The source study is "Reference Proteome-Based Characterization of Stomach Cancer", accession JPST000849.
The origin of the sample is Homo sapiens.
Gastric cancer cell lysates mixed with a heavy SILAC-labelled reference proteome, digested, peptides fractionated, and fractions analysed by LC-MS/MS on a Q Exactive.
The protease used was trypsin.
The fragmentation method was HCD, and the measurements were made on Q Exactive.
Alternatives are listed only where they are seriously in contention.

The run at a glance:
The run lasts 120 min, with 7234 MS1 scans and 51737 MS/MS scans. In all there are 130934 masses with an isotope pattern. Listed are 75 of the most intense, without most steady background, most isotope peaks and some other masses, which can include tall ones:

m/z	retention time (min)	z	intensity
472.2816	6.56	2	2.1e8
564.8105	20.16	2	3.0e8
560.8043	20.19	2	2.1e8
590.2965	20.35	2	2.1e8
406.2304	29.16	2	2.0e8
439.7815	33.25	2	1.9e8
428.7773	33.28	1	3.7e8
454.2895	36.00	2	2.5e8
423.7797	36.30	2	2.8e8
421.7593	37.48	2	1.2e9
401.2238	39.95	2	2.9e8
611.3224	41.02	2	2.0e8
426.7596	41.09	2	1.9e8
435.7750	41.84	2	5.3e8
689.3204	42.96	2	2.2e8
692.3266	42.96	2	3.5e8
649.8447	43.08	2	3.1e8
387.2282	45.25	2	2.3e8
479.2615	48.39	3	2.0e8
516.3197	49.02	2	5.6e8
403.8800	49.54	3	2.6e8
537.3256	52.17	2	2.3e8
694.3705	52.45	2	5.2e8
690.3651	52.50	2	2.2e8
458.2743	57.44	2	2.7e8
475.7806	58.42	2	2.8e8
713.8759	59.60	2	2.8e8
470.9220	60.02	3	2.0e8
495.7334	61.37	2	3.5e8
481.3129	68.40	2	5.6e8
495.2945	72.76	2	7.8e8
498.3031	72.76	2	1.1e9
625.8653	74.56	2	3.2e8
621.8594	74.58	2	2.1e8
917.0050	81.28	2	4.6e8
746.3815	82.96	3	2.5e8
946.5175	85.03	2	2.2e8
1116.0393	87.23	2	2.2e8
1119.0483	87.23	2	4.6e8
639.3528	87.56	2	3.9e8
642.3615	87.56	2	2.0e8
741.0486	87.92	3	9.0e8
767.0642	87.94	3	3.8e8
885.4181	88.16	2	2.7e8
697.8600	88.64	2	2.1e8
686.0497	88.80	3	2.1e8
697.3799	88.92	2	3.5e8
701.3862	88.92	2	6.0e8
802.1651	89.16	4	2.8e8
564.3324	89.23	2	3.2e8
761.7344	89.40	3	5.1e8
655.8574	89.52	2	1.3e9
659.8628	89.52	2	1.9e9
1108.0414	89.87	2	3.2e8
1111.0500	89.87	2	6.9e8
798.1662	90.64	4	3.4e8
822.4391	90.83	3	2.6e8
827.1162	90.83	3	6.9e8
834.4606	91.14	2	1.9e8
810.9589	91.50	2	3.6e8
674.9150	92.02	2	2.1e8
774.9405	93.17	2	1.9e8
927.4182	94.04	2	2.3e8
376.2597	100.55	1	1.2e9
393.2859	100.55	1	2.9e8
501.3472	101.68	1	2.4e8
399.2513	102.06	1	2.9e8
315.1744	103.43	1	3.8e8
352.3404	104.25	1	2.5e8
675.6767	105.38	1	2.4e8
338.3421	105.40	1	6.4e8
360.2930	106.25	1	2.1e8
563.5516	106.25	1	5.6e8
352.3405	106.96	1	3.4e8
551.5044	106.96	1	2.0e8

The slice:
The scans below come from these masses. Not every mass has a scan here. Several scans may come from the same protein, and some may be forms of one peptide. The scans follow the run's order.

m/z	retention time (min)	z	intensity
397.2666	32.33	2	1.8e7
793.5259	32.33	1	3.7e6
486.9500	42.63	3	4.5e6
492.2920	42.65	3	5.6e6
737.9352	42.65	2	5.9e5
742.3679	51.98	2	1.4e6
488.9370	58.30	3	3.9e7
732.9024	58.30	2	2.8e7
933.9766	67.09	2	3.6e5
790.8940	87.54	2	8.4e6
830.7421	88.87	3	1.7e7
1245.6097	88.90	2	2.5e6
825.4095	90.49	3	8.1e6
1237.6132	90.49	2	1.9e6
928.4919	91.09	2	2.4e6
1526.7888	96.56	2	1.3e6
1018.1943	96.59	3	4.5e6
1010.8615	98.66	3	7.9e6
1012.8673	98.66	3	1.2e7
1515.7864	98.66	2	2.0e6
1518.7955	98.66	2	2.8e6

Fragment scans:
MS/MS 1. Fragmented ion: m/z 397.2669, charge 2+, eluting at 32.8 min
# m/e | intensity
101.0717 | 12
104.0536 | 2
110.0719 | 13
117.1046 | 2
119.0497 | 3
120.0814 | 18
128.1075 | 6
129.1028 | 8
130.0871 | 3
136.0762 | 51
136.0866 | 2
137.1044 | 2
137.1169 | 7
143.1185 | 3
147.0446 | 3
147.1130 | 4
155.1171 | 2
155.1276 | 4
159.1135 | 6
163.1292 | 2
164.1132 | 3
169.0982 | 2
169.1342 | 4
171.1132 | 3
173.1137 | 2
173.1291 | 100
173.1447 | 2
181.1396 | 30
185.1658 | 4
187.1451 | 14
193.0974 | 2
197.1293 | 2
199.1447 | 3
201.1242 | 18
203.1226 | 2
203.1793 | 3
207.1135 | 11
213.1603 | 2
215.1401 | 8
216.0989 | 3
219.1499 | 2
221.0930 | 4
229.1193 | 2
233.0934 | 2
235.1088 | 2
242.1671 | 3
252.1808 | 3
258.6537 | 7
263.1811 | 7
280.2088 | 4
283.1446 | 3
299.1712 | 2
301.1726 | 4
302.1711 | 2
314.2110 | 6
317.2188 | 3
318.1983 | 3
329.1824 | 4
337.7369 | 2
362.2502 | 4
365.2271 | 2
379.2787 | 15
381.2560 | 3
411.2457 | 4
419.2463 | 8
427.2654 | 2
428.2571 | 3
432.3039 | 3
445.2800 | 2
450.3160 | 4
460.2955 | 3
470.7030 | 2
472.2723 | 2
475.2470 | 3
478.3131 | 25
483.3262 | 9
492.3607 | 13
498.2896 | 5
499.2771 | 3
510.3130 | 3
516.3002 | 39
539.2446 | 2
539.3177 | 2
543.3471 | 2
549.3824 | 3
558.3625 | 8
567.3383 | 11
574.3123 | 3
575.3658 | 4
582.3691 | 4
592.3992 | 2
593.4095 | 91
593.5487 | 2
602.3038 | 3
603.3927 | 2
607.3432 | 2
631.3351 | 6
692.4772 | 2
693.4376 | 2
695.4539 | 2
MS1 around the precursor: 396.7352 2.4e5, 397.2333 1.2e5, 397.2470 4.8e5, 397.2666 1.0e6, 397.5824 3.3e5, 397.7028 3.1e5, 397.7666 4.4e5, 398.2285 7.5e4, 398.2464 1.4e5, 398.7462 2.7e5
Possible peptides:
  TVTIVVR[+6.0201]	99%
Fragment annotation:
181.1396,y1
280.2088,y2
379.2787,y3
492.3607,y4
593.4095,y5
692.4772,y6
201.1242,b2
302.1711,b3
163.1292,y1-H2O
164.1132,y1-NH3
263.1811,y2-NH3
362.2502,y3-NH3
337.7369,y6-H2O²⁺
173.1291,a2
314.2110,int VTI

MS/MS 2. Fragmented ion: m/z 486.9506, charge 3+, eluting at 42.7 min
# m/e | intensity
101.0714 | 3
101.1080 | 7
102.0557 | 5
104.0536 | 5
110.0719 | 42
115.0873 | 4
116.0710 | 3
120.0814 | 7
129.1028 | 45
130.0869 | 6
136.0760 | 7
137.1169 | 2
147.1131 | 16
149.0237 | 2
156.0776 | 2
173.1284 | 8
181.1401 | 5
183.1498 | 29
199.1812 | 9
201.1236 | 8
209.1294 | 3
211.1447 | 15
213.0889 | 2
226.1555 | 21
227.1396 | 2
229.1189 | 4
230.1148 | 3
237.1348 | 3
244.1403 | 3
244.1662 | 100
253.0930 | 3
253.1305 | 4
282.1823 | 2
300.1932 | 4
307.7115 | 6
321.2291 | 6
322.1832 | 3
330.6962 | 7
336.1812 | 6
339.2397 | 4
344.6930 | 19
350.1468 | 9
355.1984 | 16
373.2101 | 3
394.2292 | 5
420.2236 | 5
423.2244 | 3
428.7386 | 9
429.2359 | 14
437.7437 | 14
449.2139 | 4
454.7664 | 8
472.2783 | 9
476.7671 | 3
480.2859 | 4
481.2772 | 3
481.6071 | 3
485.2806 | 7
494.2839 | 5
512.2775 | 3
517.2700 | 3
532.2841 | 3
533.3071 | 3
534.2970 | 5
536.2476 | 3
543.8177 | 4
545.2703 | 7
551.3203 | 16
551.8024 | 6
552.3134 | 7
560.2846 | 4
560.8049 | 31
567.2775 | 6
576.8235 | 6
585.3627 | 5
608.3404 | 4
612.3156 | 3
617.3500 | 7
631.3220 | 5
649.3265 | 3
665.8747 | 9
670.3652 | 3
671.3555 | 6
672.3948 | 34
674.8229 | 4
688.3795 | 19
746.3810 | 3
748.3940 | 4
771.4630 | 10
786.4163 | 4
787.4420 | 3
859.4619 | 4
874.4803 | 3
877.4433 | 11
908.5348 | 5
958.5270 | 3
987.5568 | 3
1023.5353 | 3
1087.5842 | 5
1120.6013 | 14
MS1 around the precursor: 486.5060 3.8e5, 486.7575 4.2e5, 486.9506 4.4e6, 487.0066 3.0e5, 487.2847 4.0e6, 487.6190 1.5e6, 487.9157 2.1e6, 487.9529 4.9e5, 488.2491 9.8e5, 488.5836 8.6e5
Possible peptides:
  KPLPDHVSIVEPK	99%
Fragment annotation:
147.1131,y1
244.1662,y2
373.2101,y3
472.2783,y4
585.3627,y5
672.3948,y6
771.4630,y7
454.7664,y8²⁺
512.2775,y9²⁺
1120.6013,y10
560.8049,y10²⁺
617.3500,y11²⁺
665.8747,y12²⁺
226.1555,b2
339.2397,b3
551.3203,b5
688.3795,b6
344.6930,b6²⁺
787.4420,b7
394.2292,b7²⁺
874.4803,b8
437.7437,b8²⁺
987.5568,b9
494.2839,b9²⁺
543.8177,b10²⁺
608.3404,b11²⁺
129.1028,y1-H2O
130.0869,y1-NH3
227.1396,y2-NH3
355.1984,y3-H2O
551.8024,y10-H2O²⁺
209.1294,b2-NH3
321.2291,b3-H2O
533.3071,b5-H2O
534.2970,b5-NH3
670.3652,b6-H2O
671.3555,b6-NH3
336.1812,b6-NH3²⁺
428.7386,b8-H2O²⁺
485.2806,b9-H2O²⁺
101.1080,a1
481.2772,p-NH3³⁺
173.1284,int SI-CO
183.1498,int PL-CO
201.1236,int SI
211.1447,int PL
213.0889,int PD
229.1189,int VE
237.1348,int HV
253.0930,int DH
282.1823,int VSI-H2O
300.1932,int VSI
350.1468,int PDH
423.2244,int PLPD
429.2359,int SIVE
449.2139,int PDHV
536.2476,int PDHVS
560.2846,int PLPDH
102.0557,immonium E
110.0719,immonium H
481.6071,p-NH3³⁺ M+1

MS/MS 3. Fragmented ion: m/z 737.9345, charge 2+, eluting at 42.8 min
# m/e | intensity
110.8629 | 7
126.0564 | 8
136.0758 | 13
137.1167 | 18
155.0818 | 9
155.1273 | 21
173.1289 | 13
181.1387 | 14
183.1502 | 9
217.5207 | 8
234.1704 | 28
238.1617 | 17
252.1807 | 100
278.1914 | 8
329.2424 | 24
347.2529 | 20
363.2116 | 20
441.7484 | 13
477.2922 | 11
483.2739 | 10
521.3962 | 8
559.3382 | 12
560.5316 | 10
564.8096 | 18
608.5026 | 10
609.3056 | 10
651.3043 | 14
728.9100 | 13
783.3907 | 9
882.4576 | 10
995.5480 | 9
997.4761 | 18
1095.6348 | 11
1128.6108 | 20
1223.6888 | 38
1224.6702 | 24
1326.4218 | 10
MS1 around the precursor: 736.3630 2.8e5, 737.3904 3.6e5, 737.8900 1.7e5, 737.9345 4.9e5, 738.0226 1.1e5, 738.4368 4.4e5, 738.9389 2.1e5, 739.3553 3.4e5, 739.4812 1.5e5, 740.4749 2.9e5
Possible peptides:
  K[+8.0142]PLPDHVSIVEPK[+8.0142]	98%
Fragment annotation:
155.1273,y1
252.1807,y2
1128.6108,y10
564.8096,y10²⁺
234.1704,b2
347.2529,b3
559.3382,b5
441.7484,b8²⁺
1223.6888,b11
137.1167,y1-H2O
363.2116,y3-H2O
1224.6702,y11-NH3
329.2424,b3-H2O

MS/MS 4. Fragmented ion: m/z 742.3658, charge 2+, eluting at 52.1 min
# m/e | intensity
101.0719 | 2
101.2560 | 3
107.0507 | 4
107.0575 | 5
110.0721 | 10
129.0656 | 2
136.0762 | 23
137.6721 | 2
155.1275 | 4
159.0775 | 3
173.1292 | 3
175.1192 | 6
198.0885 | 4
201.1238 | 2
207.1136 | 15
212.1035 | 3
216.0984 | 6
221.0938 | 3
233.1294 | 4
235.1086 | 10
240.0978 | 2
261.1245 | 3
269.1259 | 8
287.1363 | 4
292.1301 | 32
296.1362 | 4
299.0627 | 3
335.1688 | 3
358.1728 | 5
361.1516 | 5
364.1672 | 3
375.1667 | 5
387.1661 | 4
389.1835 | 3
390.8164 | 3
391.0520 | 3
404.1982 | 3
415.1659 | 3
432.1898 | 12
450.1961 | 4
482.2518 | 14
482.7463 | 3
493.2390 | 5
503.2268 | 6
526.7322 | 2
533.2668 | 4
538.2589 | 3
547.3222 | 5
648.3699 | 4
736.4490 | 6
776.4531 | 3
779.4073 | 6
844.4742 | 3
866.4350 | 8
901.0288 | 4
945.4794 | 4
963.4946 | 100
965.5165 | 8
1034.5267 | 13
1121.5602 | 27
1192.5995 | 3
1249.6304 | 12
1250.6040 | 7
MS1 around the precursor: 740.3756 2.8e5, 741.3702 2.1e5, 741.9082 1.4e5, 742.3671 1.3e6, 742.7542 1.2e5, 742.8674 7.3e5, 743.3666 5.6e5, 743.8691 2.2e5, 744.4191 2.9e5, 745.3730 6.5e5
Possible peptides:
  AYGASAPSMTSATLR	99%
Fragment annotation:
175.1192,y1
547.3222,y5
648.3699,y6
779.4073,y7
866.4350,y8
963.4946,y9
482.2518,y9²⁺
1034.5267,y10
1121.5602,y11
1192.5995,y12
1249.6304,y13
235.1086,b2
292.1301,b3
450.1961,b5
945.4794,y9-H2O
432.1898,b5-H2O
503.2268,b6-H2O
207.1136,a2
101.0719,int GA-CO
129.0656,int GA
159.0775,int AS
198.0885,int GAS-H2O
216.0984,int GAS
221.0938,int YG
287.1363,int GASA
136.0762,immonium Y

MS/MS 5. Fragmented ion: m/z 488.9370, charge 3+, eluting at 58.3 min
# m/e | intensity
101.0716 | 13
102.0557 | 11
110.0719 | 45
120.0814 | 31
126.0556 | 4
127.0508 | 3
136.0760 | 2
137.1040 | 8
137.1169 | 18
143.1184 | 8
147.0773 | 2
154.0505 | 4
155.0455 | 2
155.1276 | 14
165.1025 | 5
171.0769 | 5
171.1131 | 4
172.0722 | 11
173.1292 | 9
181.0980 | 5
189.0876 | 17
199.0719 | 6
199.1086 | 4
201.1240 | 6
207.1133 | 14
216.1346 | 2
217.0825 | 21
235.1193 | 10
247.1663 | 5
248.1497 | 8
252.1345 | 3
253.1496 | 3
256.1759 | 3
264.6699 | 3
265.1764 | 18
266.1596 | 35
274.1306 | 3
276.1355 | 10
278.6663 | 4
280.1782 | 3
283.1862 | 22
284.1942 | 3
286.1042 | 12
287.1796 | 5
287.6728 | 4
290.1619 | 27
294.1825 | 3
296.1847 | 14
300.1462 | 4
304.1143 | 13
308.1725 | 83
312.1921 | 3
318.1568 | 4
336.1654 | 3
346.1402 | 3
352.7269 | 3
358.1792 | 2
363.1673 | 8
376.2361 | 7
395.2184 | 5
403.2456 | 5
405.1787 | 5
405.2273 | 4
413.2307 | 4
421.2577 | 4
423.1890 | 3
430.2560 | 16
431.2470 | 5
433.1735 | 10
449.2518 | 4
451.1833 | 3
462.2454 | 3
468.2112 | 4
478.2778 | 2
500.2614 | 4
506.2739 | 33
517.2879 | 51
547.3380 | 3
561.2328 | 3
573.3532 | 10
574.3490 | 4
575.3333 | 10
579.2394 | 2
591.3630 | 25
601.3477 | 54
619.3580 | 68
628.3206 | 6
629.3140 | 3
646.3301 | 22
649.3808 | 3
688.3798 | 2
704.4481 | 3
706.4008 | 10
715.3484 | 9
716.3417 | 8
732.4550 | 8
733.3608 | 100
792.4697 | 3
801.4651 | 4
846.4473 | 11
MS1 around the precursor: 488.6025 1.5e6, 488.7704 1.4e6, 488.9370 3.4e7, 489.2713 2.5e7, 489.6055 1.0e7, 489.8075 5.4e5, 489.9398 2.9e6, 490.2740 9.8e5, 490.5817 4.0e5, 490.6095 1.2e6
Possible peptides:
  GIHPTIISESFQK[+8.0142]	99%
Fragment annotation:
155.1276,y1
283.1862,y2
430.2560,y3
517.2879,y4
646.3301,y5
733.3608,y6
846.4473,y7
171.1131,b2
308.1725,b3
405.2273,b4
506.2739,b5
619.3580,b6
137.1169,y1-H2O
265.1764,y2-H2O
266.1596,y2-NH3
413.2307,y3-NH3
500.2614,y4-NH3
628.3206,y5-H2O
715.3484,y6-H2O
716.3417,y6-NH3
358.1792,y6-H2O²⁺
290.1619,b3-H2O
601.3477,b6-H2O
801.4651,b8-H2O
143.1184,a2
280.1782,a3
478.2778,a5
591.3630,a6
173.1292,int IS-CO
181.0980,int PT-H2O
189.0876,int SE-CO
199.0719,int SE-H2O
199.1086,int PT
201.1240,int IS
217.0825,int SE
235.1193,int HP
276.1355,int FQ
286.1042,int SES-H2O
294.1825,int PTI-H2O
304.1143,int SES
312.1921,int PTI
318.1568,int HPT-H2O
336.1654,int HPT
363.1673,int SFQ
449.2518,int IHPT
451.1833,int SESF
101.0716,immonium Q
102.0557,immonium E
110.0719,immonium H
120.0814,immonium F

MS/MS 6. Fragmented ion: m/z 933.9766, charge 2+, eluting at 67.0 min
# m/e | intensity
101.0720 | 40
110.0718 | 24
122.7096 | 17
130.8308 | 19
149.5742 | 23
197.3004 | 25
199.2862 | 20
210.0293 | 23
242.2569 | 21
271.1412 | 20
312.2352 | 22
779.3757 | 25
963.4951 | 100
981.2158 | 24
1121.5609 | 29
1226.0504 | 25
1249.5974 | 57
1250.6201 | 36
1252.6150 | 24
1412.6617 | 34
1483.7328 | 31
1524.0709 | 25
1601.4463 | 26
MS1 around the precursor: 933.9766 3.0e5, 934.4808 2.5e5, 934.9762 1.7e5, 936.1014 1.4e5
Possible peptides:
  ALQAAYGASAPSMTSATLR	90%
Fragment annotation:
963.4951,y9
1121.5609,y11
1249.5974,y13
1412.6617,y14
1483.7328,y15
271.1412,int QAA
101.0720,immonium Q

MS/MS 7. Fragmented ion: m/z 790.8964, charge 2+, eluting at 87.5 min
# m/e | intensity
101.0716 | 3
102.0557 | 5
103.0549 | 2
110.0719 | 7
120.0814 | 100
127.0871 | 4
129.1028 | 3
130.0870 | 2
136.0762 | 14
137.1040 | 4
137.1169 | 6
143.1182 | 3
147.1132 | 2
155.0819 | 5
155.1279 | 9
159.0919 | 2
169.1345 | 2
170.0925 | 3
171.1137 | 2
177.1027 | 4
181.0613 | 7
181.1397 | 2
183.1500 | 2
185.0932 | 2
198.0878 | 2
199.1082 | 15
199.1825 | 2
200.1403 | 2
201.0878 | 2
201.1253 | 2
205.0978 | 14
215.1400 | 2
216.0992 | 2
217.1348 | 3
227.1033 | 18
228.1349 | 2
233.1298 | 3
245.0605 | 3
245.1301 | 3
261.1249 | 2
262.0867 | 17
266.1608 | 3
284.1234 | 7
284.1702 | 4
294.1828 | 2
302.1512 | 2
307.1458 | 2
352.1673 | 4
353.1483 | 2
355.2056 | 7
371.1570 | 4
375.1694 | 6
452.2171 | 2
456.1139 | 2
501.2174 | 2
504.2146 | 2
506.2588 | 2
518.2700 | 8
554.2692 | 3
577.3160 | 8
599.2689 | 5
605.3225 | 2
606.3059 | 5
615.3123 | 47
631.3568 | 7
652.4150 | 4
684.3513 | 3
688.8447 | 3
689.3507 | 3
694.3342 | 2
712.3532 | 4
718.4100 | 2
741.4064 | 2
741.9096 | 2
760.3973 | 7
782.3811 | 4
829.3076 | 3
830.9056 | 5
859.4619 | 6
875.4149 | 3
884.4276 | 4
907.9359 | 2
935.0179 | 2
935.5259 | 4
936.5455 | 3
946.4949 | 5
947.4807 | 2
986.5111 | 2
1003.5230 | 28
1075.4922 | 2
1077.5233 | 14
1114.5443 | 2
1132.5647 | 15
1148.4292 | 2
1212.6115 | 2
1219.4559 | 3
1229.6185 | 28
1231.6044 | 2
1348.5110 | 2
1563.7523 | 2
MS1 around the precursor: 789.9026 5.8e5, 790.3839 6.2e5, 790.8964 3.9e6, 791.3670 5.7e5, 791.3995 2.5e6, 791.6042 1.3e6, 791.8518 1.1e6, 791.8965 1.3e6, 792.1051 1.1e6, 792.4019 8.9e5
Possible peptides:
  FGFPEGSVELYAEK[+8.0142]	90%
Fragment annotation:
155.1279,y1
284.1702,y2
355.2056,y3
518.2700,y4
631.3568,y5
760.3973,y6
859.4619,y7
946.4949,y8
1003.5230,y9
1132.5647,y10
1229.6185,y11
615.3123,y11²⁺
688.8447,y12²⁺
205.0978,b2
352.1673,b3
137.1169,y1-H2O
266.1608,y2-H2O
1114.5443,y10-H2O
606.3059,y11-H2O²⁺
177.1027,a2
782.3811,p-NH3²⁺
199.1082,int PE-CO
201.0878,int AE
217.1348,int FP-CO
227.1033,int PE
245.1301,int FP
284.1234,int PEG
302.1512,int GFP
371.1570,int PEGS
599.2689,int PEGSVE
102.0557,immonium E
120.0814,immonium F
136.0762,immonium Y
689.3507,y12²⁺ M+1

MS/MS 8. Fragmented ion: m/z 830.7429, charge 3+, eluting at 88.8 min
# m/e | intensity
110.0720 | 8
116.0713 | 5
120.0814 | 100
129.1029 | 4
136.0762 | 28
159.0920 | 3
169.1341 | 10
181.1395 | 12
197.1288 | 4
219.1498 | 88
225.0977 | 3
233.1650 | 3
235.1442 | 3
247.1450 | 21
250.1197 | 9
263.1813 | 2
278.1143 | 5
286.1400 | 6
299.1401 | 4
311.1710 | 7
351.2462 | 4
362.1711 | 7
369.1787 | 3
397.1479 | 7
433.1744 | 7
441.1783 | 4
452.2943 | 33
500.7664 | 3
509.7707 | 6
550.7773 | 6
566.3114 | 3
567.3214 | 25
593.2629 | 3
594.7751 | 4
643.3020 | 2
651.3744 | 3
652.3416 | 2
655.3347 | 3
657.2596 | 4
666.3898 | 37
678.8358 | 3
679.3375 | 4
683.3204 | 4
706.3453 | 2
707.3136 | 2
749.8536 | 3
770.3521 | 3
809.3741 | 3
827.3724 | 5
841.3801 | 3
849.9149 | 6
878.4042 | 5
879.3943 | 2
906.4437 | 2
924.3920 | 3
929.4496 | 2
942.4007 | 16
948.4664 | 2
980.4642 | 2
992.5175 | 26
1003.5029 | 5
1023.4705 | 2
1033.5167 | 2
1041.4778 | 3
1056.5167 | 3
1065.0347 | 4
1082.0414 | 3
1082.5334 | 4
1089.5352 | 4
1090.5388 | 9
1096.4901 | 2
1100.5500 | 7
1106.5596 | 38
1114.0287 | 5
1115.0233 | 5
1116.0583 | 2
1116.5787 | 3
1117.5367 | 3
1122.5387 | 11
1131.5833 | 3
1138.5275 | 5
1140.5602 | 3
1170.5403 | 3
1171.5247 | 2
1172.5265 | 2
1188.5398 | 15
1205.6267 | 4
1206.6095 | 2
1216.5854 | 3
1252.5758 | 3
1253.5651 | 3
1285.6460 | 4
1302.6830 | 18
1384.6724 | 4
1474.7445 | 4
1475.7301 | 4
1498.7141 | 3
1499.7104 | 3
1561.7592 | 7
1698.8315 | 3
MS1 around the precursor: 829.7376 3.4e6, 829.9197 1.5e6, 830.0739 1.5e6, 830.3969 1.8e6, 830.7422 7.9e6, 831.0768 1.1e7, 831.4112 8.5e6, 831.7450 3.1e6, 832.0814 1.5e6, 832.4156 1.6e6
Possible peptides:
  FVDGLM[+15.9949]IHSGDPVNYYVDTAVR[+6.0201]	99%
Fragment annotation:
181.1395,y1
351.2462,y3
452.2943,y4
567.3214,y5
666.3898,y6
992.5175,y8
1106.5596,y9
1205.6267,y10
1302.6830,y11
1474.7445,y13
1561.7592,y14
1698.8315,y15
849.9149,y15²⁺
906.4437,y16²⁺
1065.0347,y19²⁺
1122.5387,y20²⁺
247.1450,b2
362.1711,b3
929.4496,b8
1188.5398,b11
594.7751,b11²⁺
643.3020,b12²⁺
1384.6724,b13
1498.7141,b14
749.8536,b14²⁺
263.1813,y2-NH3
1089.5352,y9-NH3
1285.6460,y11-NH3
1056.5167,y19-NH3²⁺
1090.5388,y20-CH4SO²⁺
1114.0287,y20-NH3²⁺
1170.5403,b11-H2O
219.1498,a2
169.1341,int PV-CO
197.1288,int PV
225.0977,int HS
250.1197,int NY-CO
278.1143,int NY
286.1400,int DGL
311.1710,int PVN
369.1787,int GDPV
397.1479,int HSGD
433.1744,int DGLM[+15.9949]
441.1783,int NYY
110.0720,immonium H
120.0814,immonium F
136.0762,immonium Y
1499.7104,b14 M+1

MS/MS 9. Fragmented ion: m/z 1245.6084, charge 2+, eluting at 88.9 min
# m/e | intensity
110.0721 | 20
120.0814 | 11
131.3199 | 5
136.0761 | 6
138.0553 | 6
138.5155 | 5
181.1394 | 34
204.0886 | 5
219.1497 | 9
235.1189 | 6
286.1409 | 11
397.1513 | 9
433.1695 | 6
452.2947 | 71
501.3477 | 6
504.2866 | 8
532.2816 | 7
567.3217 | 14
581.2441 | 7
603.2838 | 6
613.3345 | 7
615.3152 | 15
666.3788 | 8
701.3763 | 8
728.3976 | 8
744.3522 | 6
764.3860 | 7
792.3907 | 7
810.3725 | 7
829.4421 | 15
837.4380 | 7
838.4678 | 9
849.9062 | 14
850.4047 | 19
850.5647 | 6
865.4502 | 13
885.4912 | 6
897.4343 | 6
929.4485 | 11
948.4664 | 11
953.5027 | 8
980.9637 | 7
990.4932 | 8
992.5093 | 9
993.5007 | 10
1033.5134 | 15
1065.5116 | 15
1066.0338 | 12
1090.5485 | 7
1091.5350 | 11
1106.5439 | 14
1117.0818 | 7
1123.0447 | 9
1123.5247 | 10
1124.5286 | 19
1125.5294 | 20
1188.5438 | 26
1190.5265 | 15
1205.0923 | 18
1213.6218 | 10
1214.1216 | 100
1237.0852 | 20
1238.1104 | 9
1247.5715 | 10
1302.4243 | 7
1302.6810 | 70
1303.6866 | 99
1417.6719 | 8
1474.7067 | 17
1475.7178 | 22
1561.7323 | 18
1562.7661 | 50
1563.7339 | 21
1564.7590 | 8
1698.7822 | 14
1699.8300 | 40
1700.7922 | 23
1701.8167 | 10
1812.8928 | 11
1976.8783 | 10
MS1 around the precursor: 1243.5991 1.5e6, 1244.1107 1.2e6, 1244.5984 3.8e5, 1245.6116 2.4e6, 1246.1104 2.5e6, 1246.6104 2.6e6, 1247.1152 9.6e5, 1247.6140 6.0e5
Same neutral mass as scan 8, at another charge and at about the same time. Shared peaks include scan 8's y4, y5, y6, y8, y9, y11, y14 and y15²⁺.
Possible peptides:
  FVDGLM[+15.9949]IHSGDPVNYYVDTAVR[+6.0201]	99%
Fragment annotation:
181.1394,y1
452.2947,y4
567.3217,y5
666.3788,y6
829.4421,y7
992.5093,y8
1106.5439,y9
1302.6810,y11
1417.6719,y12
1474.7067,y13
1561.7323,y14
1698.7822,y15
849.9062,y15²⁺
532.2816,b5
792.3907,b7
929.4485,b8
1188.5438,b11
897.4343,y16-H2O²⁺
728.3976,b7-CH4SO
865.4502,b8-CH4SO
1124.5286,b11-CH4SO
219.1497,a2
1237.0852,p-NH3²⁺
433.1695,int DGLM[+15.9949]
110.0721,immonium H
120.0814,immonium F
136.0761,immonium Y
850.4047,y15²⁺ M+1
1125.5294,b11-CH4SO M+1
1303.6866,y11 M+1
1475.7178,y13 M+1

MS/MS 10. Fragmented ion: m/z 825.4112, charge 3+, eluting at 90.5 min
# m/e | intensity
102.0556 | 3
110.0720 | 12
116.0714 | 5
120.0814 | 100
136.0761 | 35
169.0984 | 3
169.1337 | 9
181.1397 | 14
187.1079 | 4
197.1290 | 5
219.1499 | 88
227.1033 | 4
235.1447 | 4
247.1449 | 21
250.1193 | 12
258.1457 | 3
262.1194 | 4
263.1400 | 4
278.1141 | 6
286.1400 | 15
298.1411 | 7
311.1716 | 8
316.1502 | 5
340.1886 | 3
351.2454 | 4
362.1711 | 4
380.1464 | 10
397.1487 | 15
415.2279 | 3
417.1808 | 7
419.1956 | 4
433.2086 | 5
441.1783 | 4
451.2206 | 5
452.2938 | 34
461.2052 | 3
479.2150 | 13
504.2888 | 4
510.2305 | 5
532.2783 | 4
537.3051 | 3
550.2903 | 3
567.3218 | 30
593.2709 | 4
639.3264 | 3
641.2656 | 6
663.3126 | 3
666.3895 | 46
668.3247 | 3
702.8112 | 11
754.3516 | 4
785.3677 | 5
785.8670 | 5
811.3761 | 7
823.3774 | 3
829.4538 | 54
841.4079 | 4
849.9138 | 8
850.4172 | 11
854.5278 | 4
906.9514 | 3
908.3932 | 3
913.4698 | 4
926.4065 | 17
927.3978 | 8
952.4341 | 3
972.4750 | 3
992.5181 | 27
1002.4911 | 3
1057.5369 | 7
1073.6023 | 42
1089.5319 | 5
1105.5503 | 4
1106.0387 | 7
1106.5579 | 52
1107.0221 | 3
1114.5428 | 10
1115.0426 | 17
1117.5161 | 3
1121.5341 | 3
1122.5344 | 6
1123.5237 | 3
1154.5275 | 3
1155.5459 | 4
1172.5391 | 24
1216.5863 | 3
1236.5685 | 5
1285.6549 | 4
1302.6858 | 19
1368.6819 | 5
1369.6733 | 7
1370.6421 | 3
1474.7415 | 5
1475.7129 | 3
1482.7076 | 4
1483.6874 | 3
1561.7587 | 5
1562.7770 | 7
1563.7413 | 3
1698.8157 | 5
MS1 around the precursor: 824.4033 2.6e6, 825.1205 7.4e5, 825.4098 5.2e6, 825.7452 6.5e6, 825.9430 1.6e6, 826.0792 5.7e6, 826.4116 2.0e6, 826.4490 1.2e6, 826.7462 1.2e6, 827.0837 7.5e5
Relative to scan 9, this peptide measures about 15.99 Da lighter. The peaks in common include scan 9's y6, y7, y8, y9, y11, y14, y15 and y15²⁺. Moved by the same mass: scan 9's b8 to 913.4698, b11 to 1172.5391.
Possible peptides:
  FVDGLMIHSGDPVNYYVDTAVR[+6.0201]	99%
Fragment annotation:
181.1397,y1
351.2454,y3
452.2938,y4
567.3218,y5
666.3895,y6
829.4538,y7
415.2279,y7²⁺
992.5181,y8
1106.5579,y9
1302.6858,y11
1474.7415,y13
1561.7587,y14
1698.8157,y15
849.9138,y15²⁺
1114.5428,y20²⁺
247.1449,b2
362.1711,b3
419.1956,b4
532.2783,b5
663.3126,b6
913.4698,b8
1172.5391,b11
1368.6819,b13
1482.7076,b14
550.2903,y5-NH3
1089.5319,y9-NH3
1285.6549,y11-NH3
841.4079,y15-NH3²⁺
1105.5503,y20-H2O²⁺
1106.0387,y20-NH3²⁺
1154.5275,b11-H2O
219.1499,a2
169.1337,int PV-CO
197.1290,int PV
235.1447,int YV-CO
250.1193,int NY-CO
263.1400,int YV
278.1141,int NY
286.1400,int DGL
298.1411,int VDT-H2O
311.1716,int PVN
316.1502,int VDT
397.1487,int HSGD
417.1808,int DGLM
441.1783,int NYY
479.2150,int YVDT
110.0720,immonium H
120.0814,immonium F
136.0761,immonium Y
850.4172,y15²⁺ M+1
1115.0426,y20²⁺ M+1
1369.6733,b13 M+1

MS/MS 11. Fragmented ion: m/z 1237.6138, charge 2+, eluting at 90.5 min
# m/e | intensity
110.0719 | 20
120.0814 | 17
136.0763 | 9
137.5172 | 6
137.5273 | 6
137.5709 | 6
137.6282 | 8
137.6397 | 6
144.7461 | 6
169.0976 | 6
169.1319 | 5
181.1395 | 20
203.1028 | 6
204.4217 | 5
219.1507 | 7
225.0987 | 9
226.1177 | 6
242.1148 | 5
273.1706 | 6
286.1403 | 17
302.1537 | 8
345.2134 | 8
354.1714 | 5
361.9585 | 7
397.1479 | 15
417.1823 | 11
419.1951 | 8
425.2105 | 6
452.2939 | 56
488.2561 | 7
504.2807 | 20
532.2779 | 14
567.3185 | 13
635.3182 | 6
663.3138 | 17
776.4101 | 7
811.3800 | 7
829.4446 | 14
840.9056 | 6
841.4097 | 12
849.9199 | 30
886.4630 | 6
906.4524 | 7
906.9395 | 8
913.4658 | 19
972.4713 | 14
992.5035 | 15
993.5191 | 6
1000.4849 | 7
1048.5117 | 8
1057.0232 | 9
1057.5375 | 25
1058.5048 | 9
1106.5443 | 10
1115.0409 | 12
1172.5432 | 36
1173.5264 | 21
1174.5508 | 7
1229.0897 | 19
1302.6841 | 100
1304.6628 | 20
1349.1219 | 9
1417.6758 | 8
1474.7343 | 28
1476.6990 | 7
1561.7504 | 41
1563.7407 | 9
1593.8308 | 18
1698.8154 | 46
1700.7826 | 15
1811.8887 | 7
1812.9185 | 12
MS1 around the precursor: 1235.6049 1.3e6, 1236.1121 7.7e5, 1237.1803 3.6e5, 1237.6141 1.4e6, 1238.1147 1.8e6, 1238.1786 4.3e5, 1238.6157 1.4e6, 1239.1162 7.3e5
The same neutral mass as scan 10, at another charge and at about the same time. Shared peaks include that scan's y7, y8, y9, y11, y13, y14, y15 and y15²⁺.
Possible peptides:
  FVDGLMIHSGDPVNYYVDTAVR[+6.0201]	99%
Fragment annotation:
181.1395,y1
452.2939,y4
567.3185,y5
829.4446,y7
992.5035,y8
1106.5443,y9
1302.6841,y11
1474.7343,y13
1561.7504,y14
1698.8154,y15
849.9199,y15²⁺
1811.8887,y16
906.4524,y16²⁺
1057.0232,y19²⁺
419.1951,b4
532.2779,b5
663.3138,b6
776.4101,b7
913.4658,b8
1000.4849,b9
1172.5432,b11
840.9056,y15-H2O²⁺
841.4097,y15-NH3²⁺
1048.5117,y19-NH3²⁺
219.1507,a2
504.2807,a5
635.3182,a6
1229.0897,p-NH3²⁺
225.0987,int HS
286.1403,int DGL
302.1537,int GLM
397.1479,int HSGD
417.1823,int DGLM
110.0719,immonium H
120.0814,immonium F
136.0763,immonium Y

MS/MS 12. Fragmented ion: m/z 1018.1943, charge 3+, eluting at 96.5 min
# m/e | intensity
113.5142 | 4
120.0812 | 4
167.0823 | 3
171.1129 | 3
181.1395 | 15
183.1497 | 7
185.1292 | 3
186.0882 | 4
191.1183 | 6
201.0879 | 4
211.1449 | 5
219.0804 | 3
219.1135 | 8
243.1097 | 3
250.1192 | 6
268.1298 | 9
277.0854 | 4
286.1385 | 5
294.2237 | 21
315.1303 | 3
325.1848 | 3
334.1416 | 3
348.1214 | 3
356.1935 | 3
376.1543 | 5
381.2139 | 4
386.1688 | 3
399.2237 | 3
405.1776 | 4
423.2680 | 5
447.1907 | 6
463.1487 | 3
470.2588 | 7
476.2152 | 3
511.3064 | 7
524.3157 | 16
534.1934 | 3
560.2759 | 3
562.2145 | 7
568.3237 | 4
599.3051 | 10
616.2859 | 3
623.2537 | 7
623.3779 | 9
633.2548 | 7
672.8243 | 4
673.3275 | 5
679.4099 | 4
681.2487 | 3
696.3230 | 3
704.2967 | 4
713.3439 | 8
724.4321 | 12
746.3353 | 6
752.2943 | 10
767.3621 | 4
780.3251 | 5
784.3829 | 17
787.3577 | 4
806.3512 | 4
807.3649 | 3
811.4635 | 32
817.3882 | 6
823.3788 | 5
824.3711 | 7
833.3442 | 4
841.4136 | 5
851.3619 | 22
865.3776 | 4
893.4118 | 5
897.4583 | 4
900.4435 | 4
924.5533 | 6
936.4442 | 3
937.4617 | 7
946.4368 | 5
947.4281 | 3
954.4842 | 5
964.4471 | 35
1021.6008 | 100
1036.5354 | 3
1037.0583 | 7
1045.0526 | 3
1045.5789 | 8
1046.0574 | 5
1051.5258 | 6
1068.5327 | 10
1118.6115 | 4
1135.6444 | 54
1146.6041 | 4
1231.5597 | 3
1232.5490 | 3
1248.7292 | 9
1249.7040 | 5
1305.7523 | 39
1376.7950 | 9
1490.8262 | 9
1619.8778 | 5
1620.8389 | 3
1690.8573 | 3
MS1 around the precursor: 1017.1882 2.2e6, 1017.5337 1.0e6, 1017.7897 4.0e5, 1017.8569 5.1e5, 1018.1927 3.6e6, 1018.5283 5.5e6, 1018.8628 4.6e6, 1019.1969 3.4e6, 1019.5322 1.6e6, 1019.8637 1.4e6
Possible peptides:
  AFADAM[+15.9949]EVIPSTLAENAGLNPISTVTELR[+6.0201]	99%
Fragment annotation:
181.1395,y1
294.2237,y2
423.2680,y3
524.3157,y4
623.3779,y5
724.4321,y6
811.4635,y7
924.5533,y8
1021.6008,y9
511.3064,y9²⁺
1135.6444,y10
568.3237,y10²⁺
1248.7292,y11
1305.7523,y12
1376.7950,y13
1490.8262,y14
1619.8778,y15
219.1135,b2
405.1776,b4
476.2152,b5
623.2537,b6
752.2943,b7
851.3619,b8
964.4471,b9
1118.6115,y10-NH3
833.3442,b8-H2O
900.4435,b9-CH4SO
946.4368,b9-H2O
1231.5597,b12-H2O
191.1183,a2
171.1129,int GL
183.1497,int IP-CO
185.1292,int LA
186.0882,int NA
201.0879,int AE
211.1449,int IP
219.0804,int AM[+15.9949]
243.1097,int NAG
268.1298,int PST-H2O
277.0854,int M[+15.9949]E
286.1385,int PST
315.1303,int AEN
334.1416,int FAD
348.1214,int AM[+15.9949]E
356.1935,int NAGL
376.1543,int M[+15.9949]EV
386.1688,int AENA
399.2237,int IPST
447.1907,int AM[+15.9949]EV
463.1487,int DAM[+15.9949]E
470.2588,int PSTLA
599.3051,int PSTLAE
120.0812,immonium F

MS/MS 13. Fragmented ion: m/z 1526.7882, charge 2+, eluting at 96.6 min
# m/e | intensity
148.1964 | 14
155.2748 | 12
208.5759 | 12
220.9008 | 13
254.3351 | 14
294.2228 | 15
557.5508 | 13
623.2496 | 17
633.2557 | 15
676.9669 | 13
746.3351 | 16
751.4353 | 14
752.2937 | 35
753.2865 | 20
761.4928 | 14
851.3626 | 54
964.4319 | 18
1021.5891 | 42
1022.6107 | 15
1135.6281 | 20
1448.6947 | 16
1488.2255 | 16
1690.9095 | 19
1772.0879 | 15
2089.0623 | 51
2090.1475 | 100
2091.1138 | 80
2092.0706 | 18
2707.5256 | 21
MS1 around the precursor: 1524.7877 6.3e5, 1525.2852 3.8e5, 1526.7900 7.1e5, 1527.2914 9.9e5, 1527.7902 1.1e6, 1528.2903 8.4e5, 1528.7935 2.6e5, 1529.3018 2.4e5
The same neutral mass as scan 12, in a different charge state and at about the same time. The peaks in common include scan 12's b6, b7, b8, b9, y2, y9 and y10.
Possible peptides:
  AFADAM[+15.9949]EVIPSTLAENAGLNPISTVTELR[+6.0201]	90%
Fragment annotation:
294.2228,y2
1021.5891,y9
1135.6281,y10
1690.9095,y16
623.2496,b6
752.2937,b7
851.3626,b8
964.4319,b9

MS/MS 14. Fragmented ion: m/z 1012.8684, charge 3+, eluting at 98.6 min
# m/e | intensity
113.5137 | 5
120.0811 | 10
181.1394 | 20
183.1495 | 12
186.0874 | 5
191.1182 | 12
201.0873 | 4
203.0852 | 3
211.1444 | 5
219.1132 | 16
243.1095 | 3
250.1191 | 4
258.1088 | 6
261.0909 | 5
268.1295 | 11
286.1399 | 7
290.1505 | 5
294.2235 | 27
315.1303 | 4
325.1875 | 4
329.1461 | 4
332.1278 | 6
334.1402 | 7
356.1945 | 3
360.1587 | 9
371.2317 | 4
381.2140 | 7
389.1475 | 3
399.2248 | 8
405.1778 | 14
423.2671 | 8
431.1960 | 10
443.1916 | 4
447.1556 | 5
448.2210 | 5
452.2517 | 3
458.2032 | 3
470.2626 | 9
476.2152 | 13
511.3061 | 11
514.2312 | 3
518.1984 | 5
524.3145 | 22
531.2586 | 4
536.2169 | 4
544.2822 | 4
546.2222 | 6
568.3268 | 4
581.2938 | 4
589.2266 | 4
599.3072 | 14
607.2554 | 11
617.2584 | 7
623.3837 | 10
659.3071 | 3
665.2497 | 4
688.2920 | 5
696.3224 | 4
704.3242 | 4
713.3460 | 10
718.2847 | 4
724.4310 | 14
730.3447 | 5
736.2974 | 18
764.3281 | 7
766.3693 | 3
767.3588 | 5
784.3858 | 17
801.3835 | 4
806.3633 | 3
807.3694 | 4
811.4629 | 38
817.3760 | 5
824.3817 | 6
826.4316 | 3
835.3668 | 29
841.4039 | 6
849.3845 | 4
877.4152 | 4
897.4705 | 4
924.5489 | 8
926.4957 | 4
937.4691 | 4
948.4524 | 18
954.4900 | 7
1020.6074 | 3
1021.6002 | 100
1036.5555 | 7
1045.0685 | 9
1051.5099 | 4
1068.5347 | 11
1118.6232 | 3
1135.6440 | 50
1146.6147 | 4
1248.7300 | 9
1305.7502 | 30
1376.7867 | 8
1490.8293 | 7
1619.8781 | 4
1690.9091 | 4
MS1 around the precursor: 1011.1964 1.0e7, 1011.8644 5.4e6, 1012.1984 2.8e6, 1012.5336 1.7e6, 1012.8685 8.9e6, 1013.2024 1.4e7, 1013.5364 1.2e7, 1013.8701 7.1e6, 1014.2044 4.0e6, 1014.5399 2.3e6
Against scan 12, the neutral mass is about 15.98 Da lighter. Recurring here: that scan's y9²⁺, y10, y10²⁺, y11, y12, y13, y14 and y15. Moved by the same mass: that scan's b8 to 835.3668, b9 to 948.4524.
Possible peptides:
  AFADAMEVIPSTLAENAGLNPISTVTELR[+6.0201]	99%
Fragment annotation:
181.1394,y1
294.2235,y2
423.2671,y3
524.3145,y4
623.3837,y5
724.4310,y6
811.4629,y7
924.5489,y8
1021.6002,y9
511.3061,y9²⁺
1135.6440,y10
568.3268,y10²⁺
1248.7300,y11
1305.7502,y12
1376.7867,y13
1490.8293,y14
1619.8781,y15
1690.9091,y16
1045.0685,y20²⁺
219.1132,b2
290.1505,b3
405.1778,b4
476.2152,b5
607.2554,b6
736.2974,b7
835.3668,b8
948.4524,b9
1118.6232,y10-NH3
1036.5555,y20-NH3²⁺
458.2032,b5-H2O
718.2847,b7-H2O
191.1182,a2
448.2210,a5
807.3694,a8
183.1495,int IP-CO
186.0874,int NA
201.0873,int AE
203.0852,int AM
211.1444,int IP
243.1095,int NAG
258.1088,int ADA
261.0909,int ME
268.1295,int PST-H2O
286.1399,int PST
315.1303,int AEN
325.1875,int LNP
332.1278,int AME
334.1402,int FAD
356.1945,int NAGL
360.1587,int MEV
389.1475,int ADAM
399.2248,int IPST
431.1960,int AMEV
447.1556,int DAME
470.2626,int PSTLA
599.3072,int PSTLAE
120.0811,immonium F

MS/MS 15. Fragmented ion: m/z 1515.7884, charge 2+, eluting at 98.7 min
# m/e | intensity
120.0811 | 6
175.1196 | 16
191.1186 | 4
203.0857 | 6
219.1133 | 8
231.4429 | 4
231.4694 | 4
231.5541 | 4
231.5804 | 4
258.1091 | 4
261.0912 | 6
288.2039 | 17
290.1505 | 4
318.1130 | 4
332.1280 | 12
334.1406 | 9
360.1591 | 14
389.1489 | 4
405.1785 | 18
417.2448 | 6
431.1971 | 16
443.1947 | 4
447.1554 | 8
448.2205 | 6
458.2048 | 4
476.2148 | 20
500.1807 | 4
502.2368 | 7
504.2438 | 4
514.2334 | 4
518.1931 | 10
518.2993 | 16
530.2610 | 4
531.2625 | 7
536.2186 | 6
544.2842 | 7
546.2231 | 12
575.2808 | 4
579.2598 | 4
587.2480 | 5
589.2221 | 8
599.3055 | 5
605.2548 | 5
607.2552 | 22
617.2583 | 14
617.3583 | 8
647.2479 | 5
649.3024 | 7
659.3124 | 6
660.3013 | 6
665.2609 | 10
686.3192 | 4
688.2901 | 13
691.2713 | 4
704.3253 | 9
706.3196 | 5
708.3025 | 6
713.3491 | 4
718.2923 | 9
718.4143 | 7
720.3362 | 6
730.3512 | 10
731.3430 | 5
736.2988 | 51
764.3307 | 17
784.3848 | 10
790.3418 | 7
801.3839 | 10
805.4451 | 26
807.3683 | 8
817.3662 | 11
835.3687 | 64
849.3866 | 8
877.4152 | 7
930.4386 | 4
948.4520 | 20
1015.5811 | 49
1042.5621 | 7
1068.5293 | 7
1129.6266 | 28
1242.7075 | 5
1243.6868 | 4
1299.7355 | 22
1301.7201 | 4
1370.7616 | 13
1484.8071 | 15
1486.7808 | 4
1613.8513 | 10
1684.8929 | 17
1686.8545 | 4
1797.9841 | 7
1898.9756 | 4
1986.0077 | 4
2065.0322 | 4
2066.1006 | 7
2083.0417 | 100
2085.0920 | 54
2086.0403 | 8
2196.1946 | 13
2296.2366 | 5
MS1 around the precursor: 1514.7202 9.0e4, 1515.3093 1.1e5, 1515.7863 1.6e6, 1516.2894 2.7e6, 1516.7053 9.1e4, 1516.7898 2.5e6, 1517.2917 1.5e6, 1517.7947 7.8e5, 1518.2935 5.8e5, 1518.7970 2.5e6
Compared with scan 14, this peptide measures about 6.02 Da lighter. Shared peaks include that scan's b2, b3, b4, b5, b6, b7, b8 and b9. Shifted by that mass: scan 14's y1 to 175.1196, y2 to 288.2039, y3 to 417.2448, y4 to 518.2993, y5 to 617.3583.
Possible peptides:
  AFADAMEVIPSTLAENAGLNPISTVTELR	99%
Fragment annotation:
175.1196,y1
288.2039,y2
417.2448,y3
518.2993,y4
617.3583,y5
718.4143,y6
805.4451,y7
1015.5811,y9
1129.6266,y10
1242.7075,y11
1299.7355,y12
1370.7616,y13
1484.8071,y14
1613.8513,y15
1684.8929,y16
1797.9841,y17
2196.1946,y21
219.1133,b2
290.1505,b3
405.1785,b4
476.2148,b5
607.2552,b6
736.2988,b7
835.3687,b8
948.4520,b9
458.2048,b5-H2O
718.2923,b7-H2O
930.4386,b9-H2O
191.1186,a2
448.2205,a5
579.2598,a6
708.3025,a7
807.3683,a8
203.0857,int AM
258.1091,int ADA
261.0912,int ME
318.1130,int DAM
332.1280,int AME
334.1406,int FAD
360.1591,int MEV
389.1489,int ADAM
431.1971,int AMEV
447.1554,int DAME
599.3055,int PSTLAE
120.0811,immonium F

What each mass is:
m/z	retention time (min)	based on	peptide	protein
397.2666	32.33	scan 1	TVTIVVR[+6.0201]	CCT4
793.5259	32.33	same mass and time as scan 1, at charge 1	TVTIVVR[+6.0201]	CCT4
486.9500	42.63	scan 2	KPLPDHVSIVEPK	RPS3
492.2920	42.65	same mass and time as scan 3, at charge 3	K[+8.0142]PLPDHVSIVEPK[+8.0142]	RPS3
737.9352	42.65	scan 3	K[+8.0142]PLPDHVSIVEPK[+8.0142]	RPS3
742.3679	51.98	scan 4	AYGASAPSMTSATLR	AKR7A3
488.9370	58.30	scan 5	GIHPTIISESFQK[+8.0142]	CCT4
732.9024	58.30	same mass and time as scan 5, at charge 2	GIHPTIISESFQK[+8.0142]	CCT4
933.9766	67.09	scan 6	ALQAAYGASAPSMTSATLR	AKR7A3
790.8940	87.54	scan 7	FGFPEGSVELYAEK[+8.0142]	RPS3
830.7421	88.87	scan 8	FVDGLM[+15.9949]IHSGDPVNYYVDTAVR[+6.0201]	RPS3
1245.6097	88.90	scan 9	FVDGLM[+15.9949]IHSGDPVNYYVDTAVR[+6.0201]	RPS3
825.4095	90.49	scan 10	FVDGLMIHSGDPVNYYVDTAVR[+6.0201]	RPS3
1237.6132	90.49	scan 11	FVDGLMIHSGDPVNYYVDTAVR[+6.0201]	RPS3
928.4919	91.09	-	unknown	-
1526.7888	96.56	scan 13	AFADAM[+15.9949]EVIPSTLAENAGLNPISTVTELR[+6.0201]	CCT4
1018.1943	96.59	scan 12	AFADAM[+15.9949]EVIPSTLAENAGLNPISTVTELR[+6.0201]	CCT4
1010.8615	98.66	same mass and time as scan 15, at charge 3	AFADAMEVIPSTLAENAGLNPISTVTELR	CCT4
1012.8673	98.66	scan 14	AFADAMEVIPSTLAENAGLNPISTVTELR[+6.0201]	CCT4
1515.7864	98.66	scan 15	AFADAMEVIPSTLAENAGLNPISTVTELR	CCT4
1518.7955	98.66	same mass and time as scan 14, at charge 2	AFADAMEVIPSTLAENAGLNPISTVTELR[+6.0201]	CCT4

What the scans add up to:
- Scans 1, 5, 12, 13, 14 and 15: 3 peptides of T-complex protein 1 subunit delta (CCT4, P50991). These scans cover residues 127-139, 385-391 and 453-481 of its 539 residues.
- Scans 2, 3, 7, 8, 9, 10 and 11: 3 peptides of Small ribosomal subunit protein uS3 (RPS3, P23396). These scans cover residues 77-90, 152-173 and 202-214 of its 243 residues.
- Scans 4 and 6: 2 peptides of Aldo-keto reductase family 7 member A3 (AKR7A3, O95154). These scans cover residues 251-269 of its 331 residues.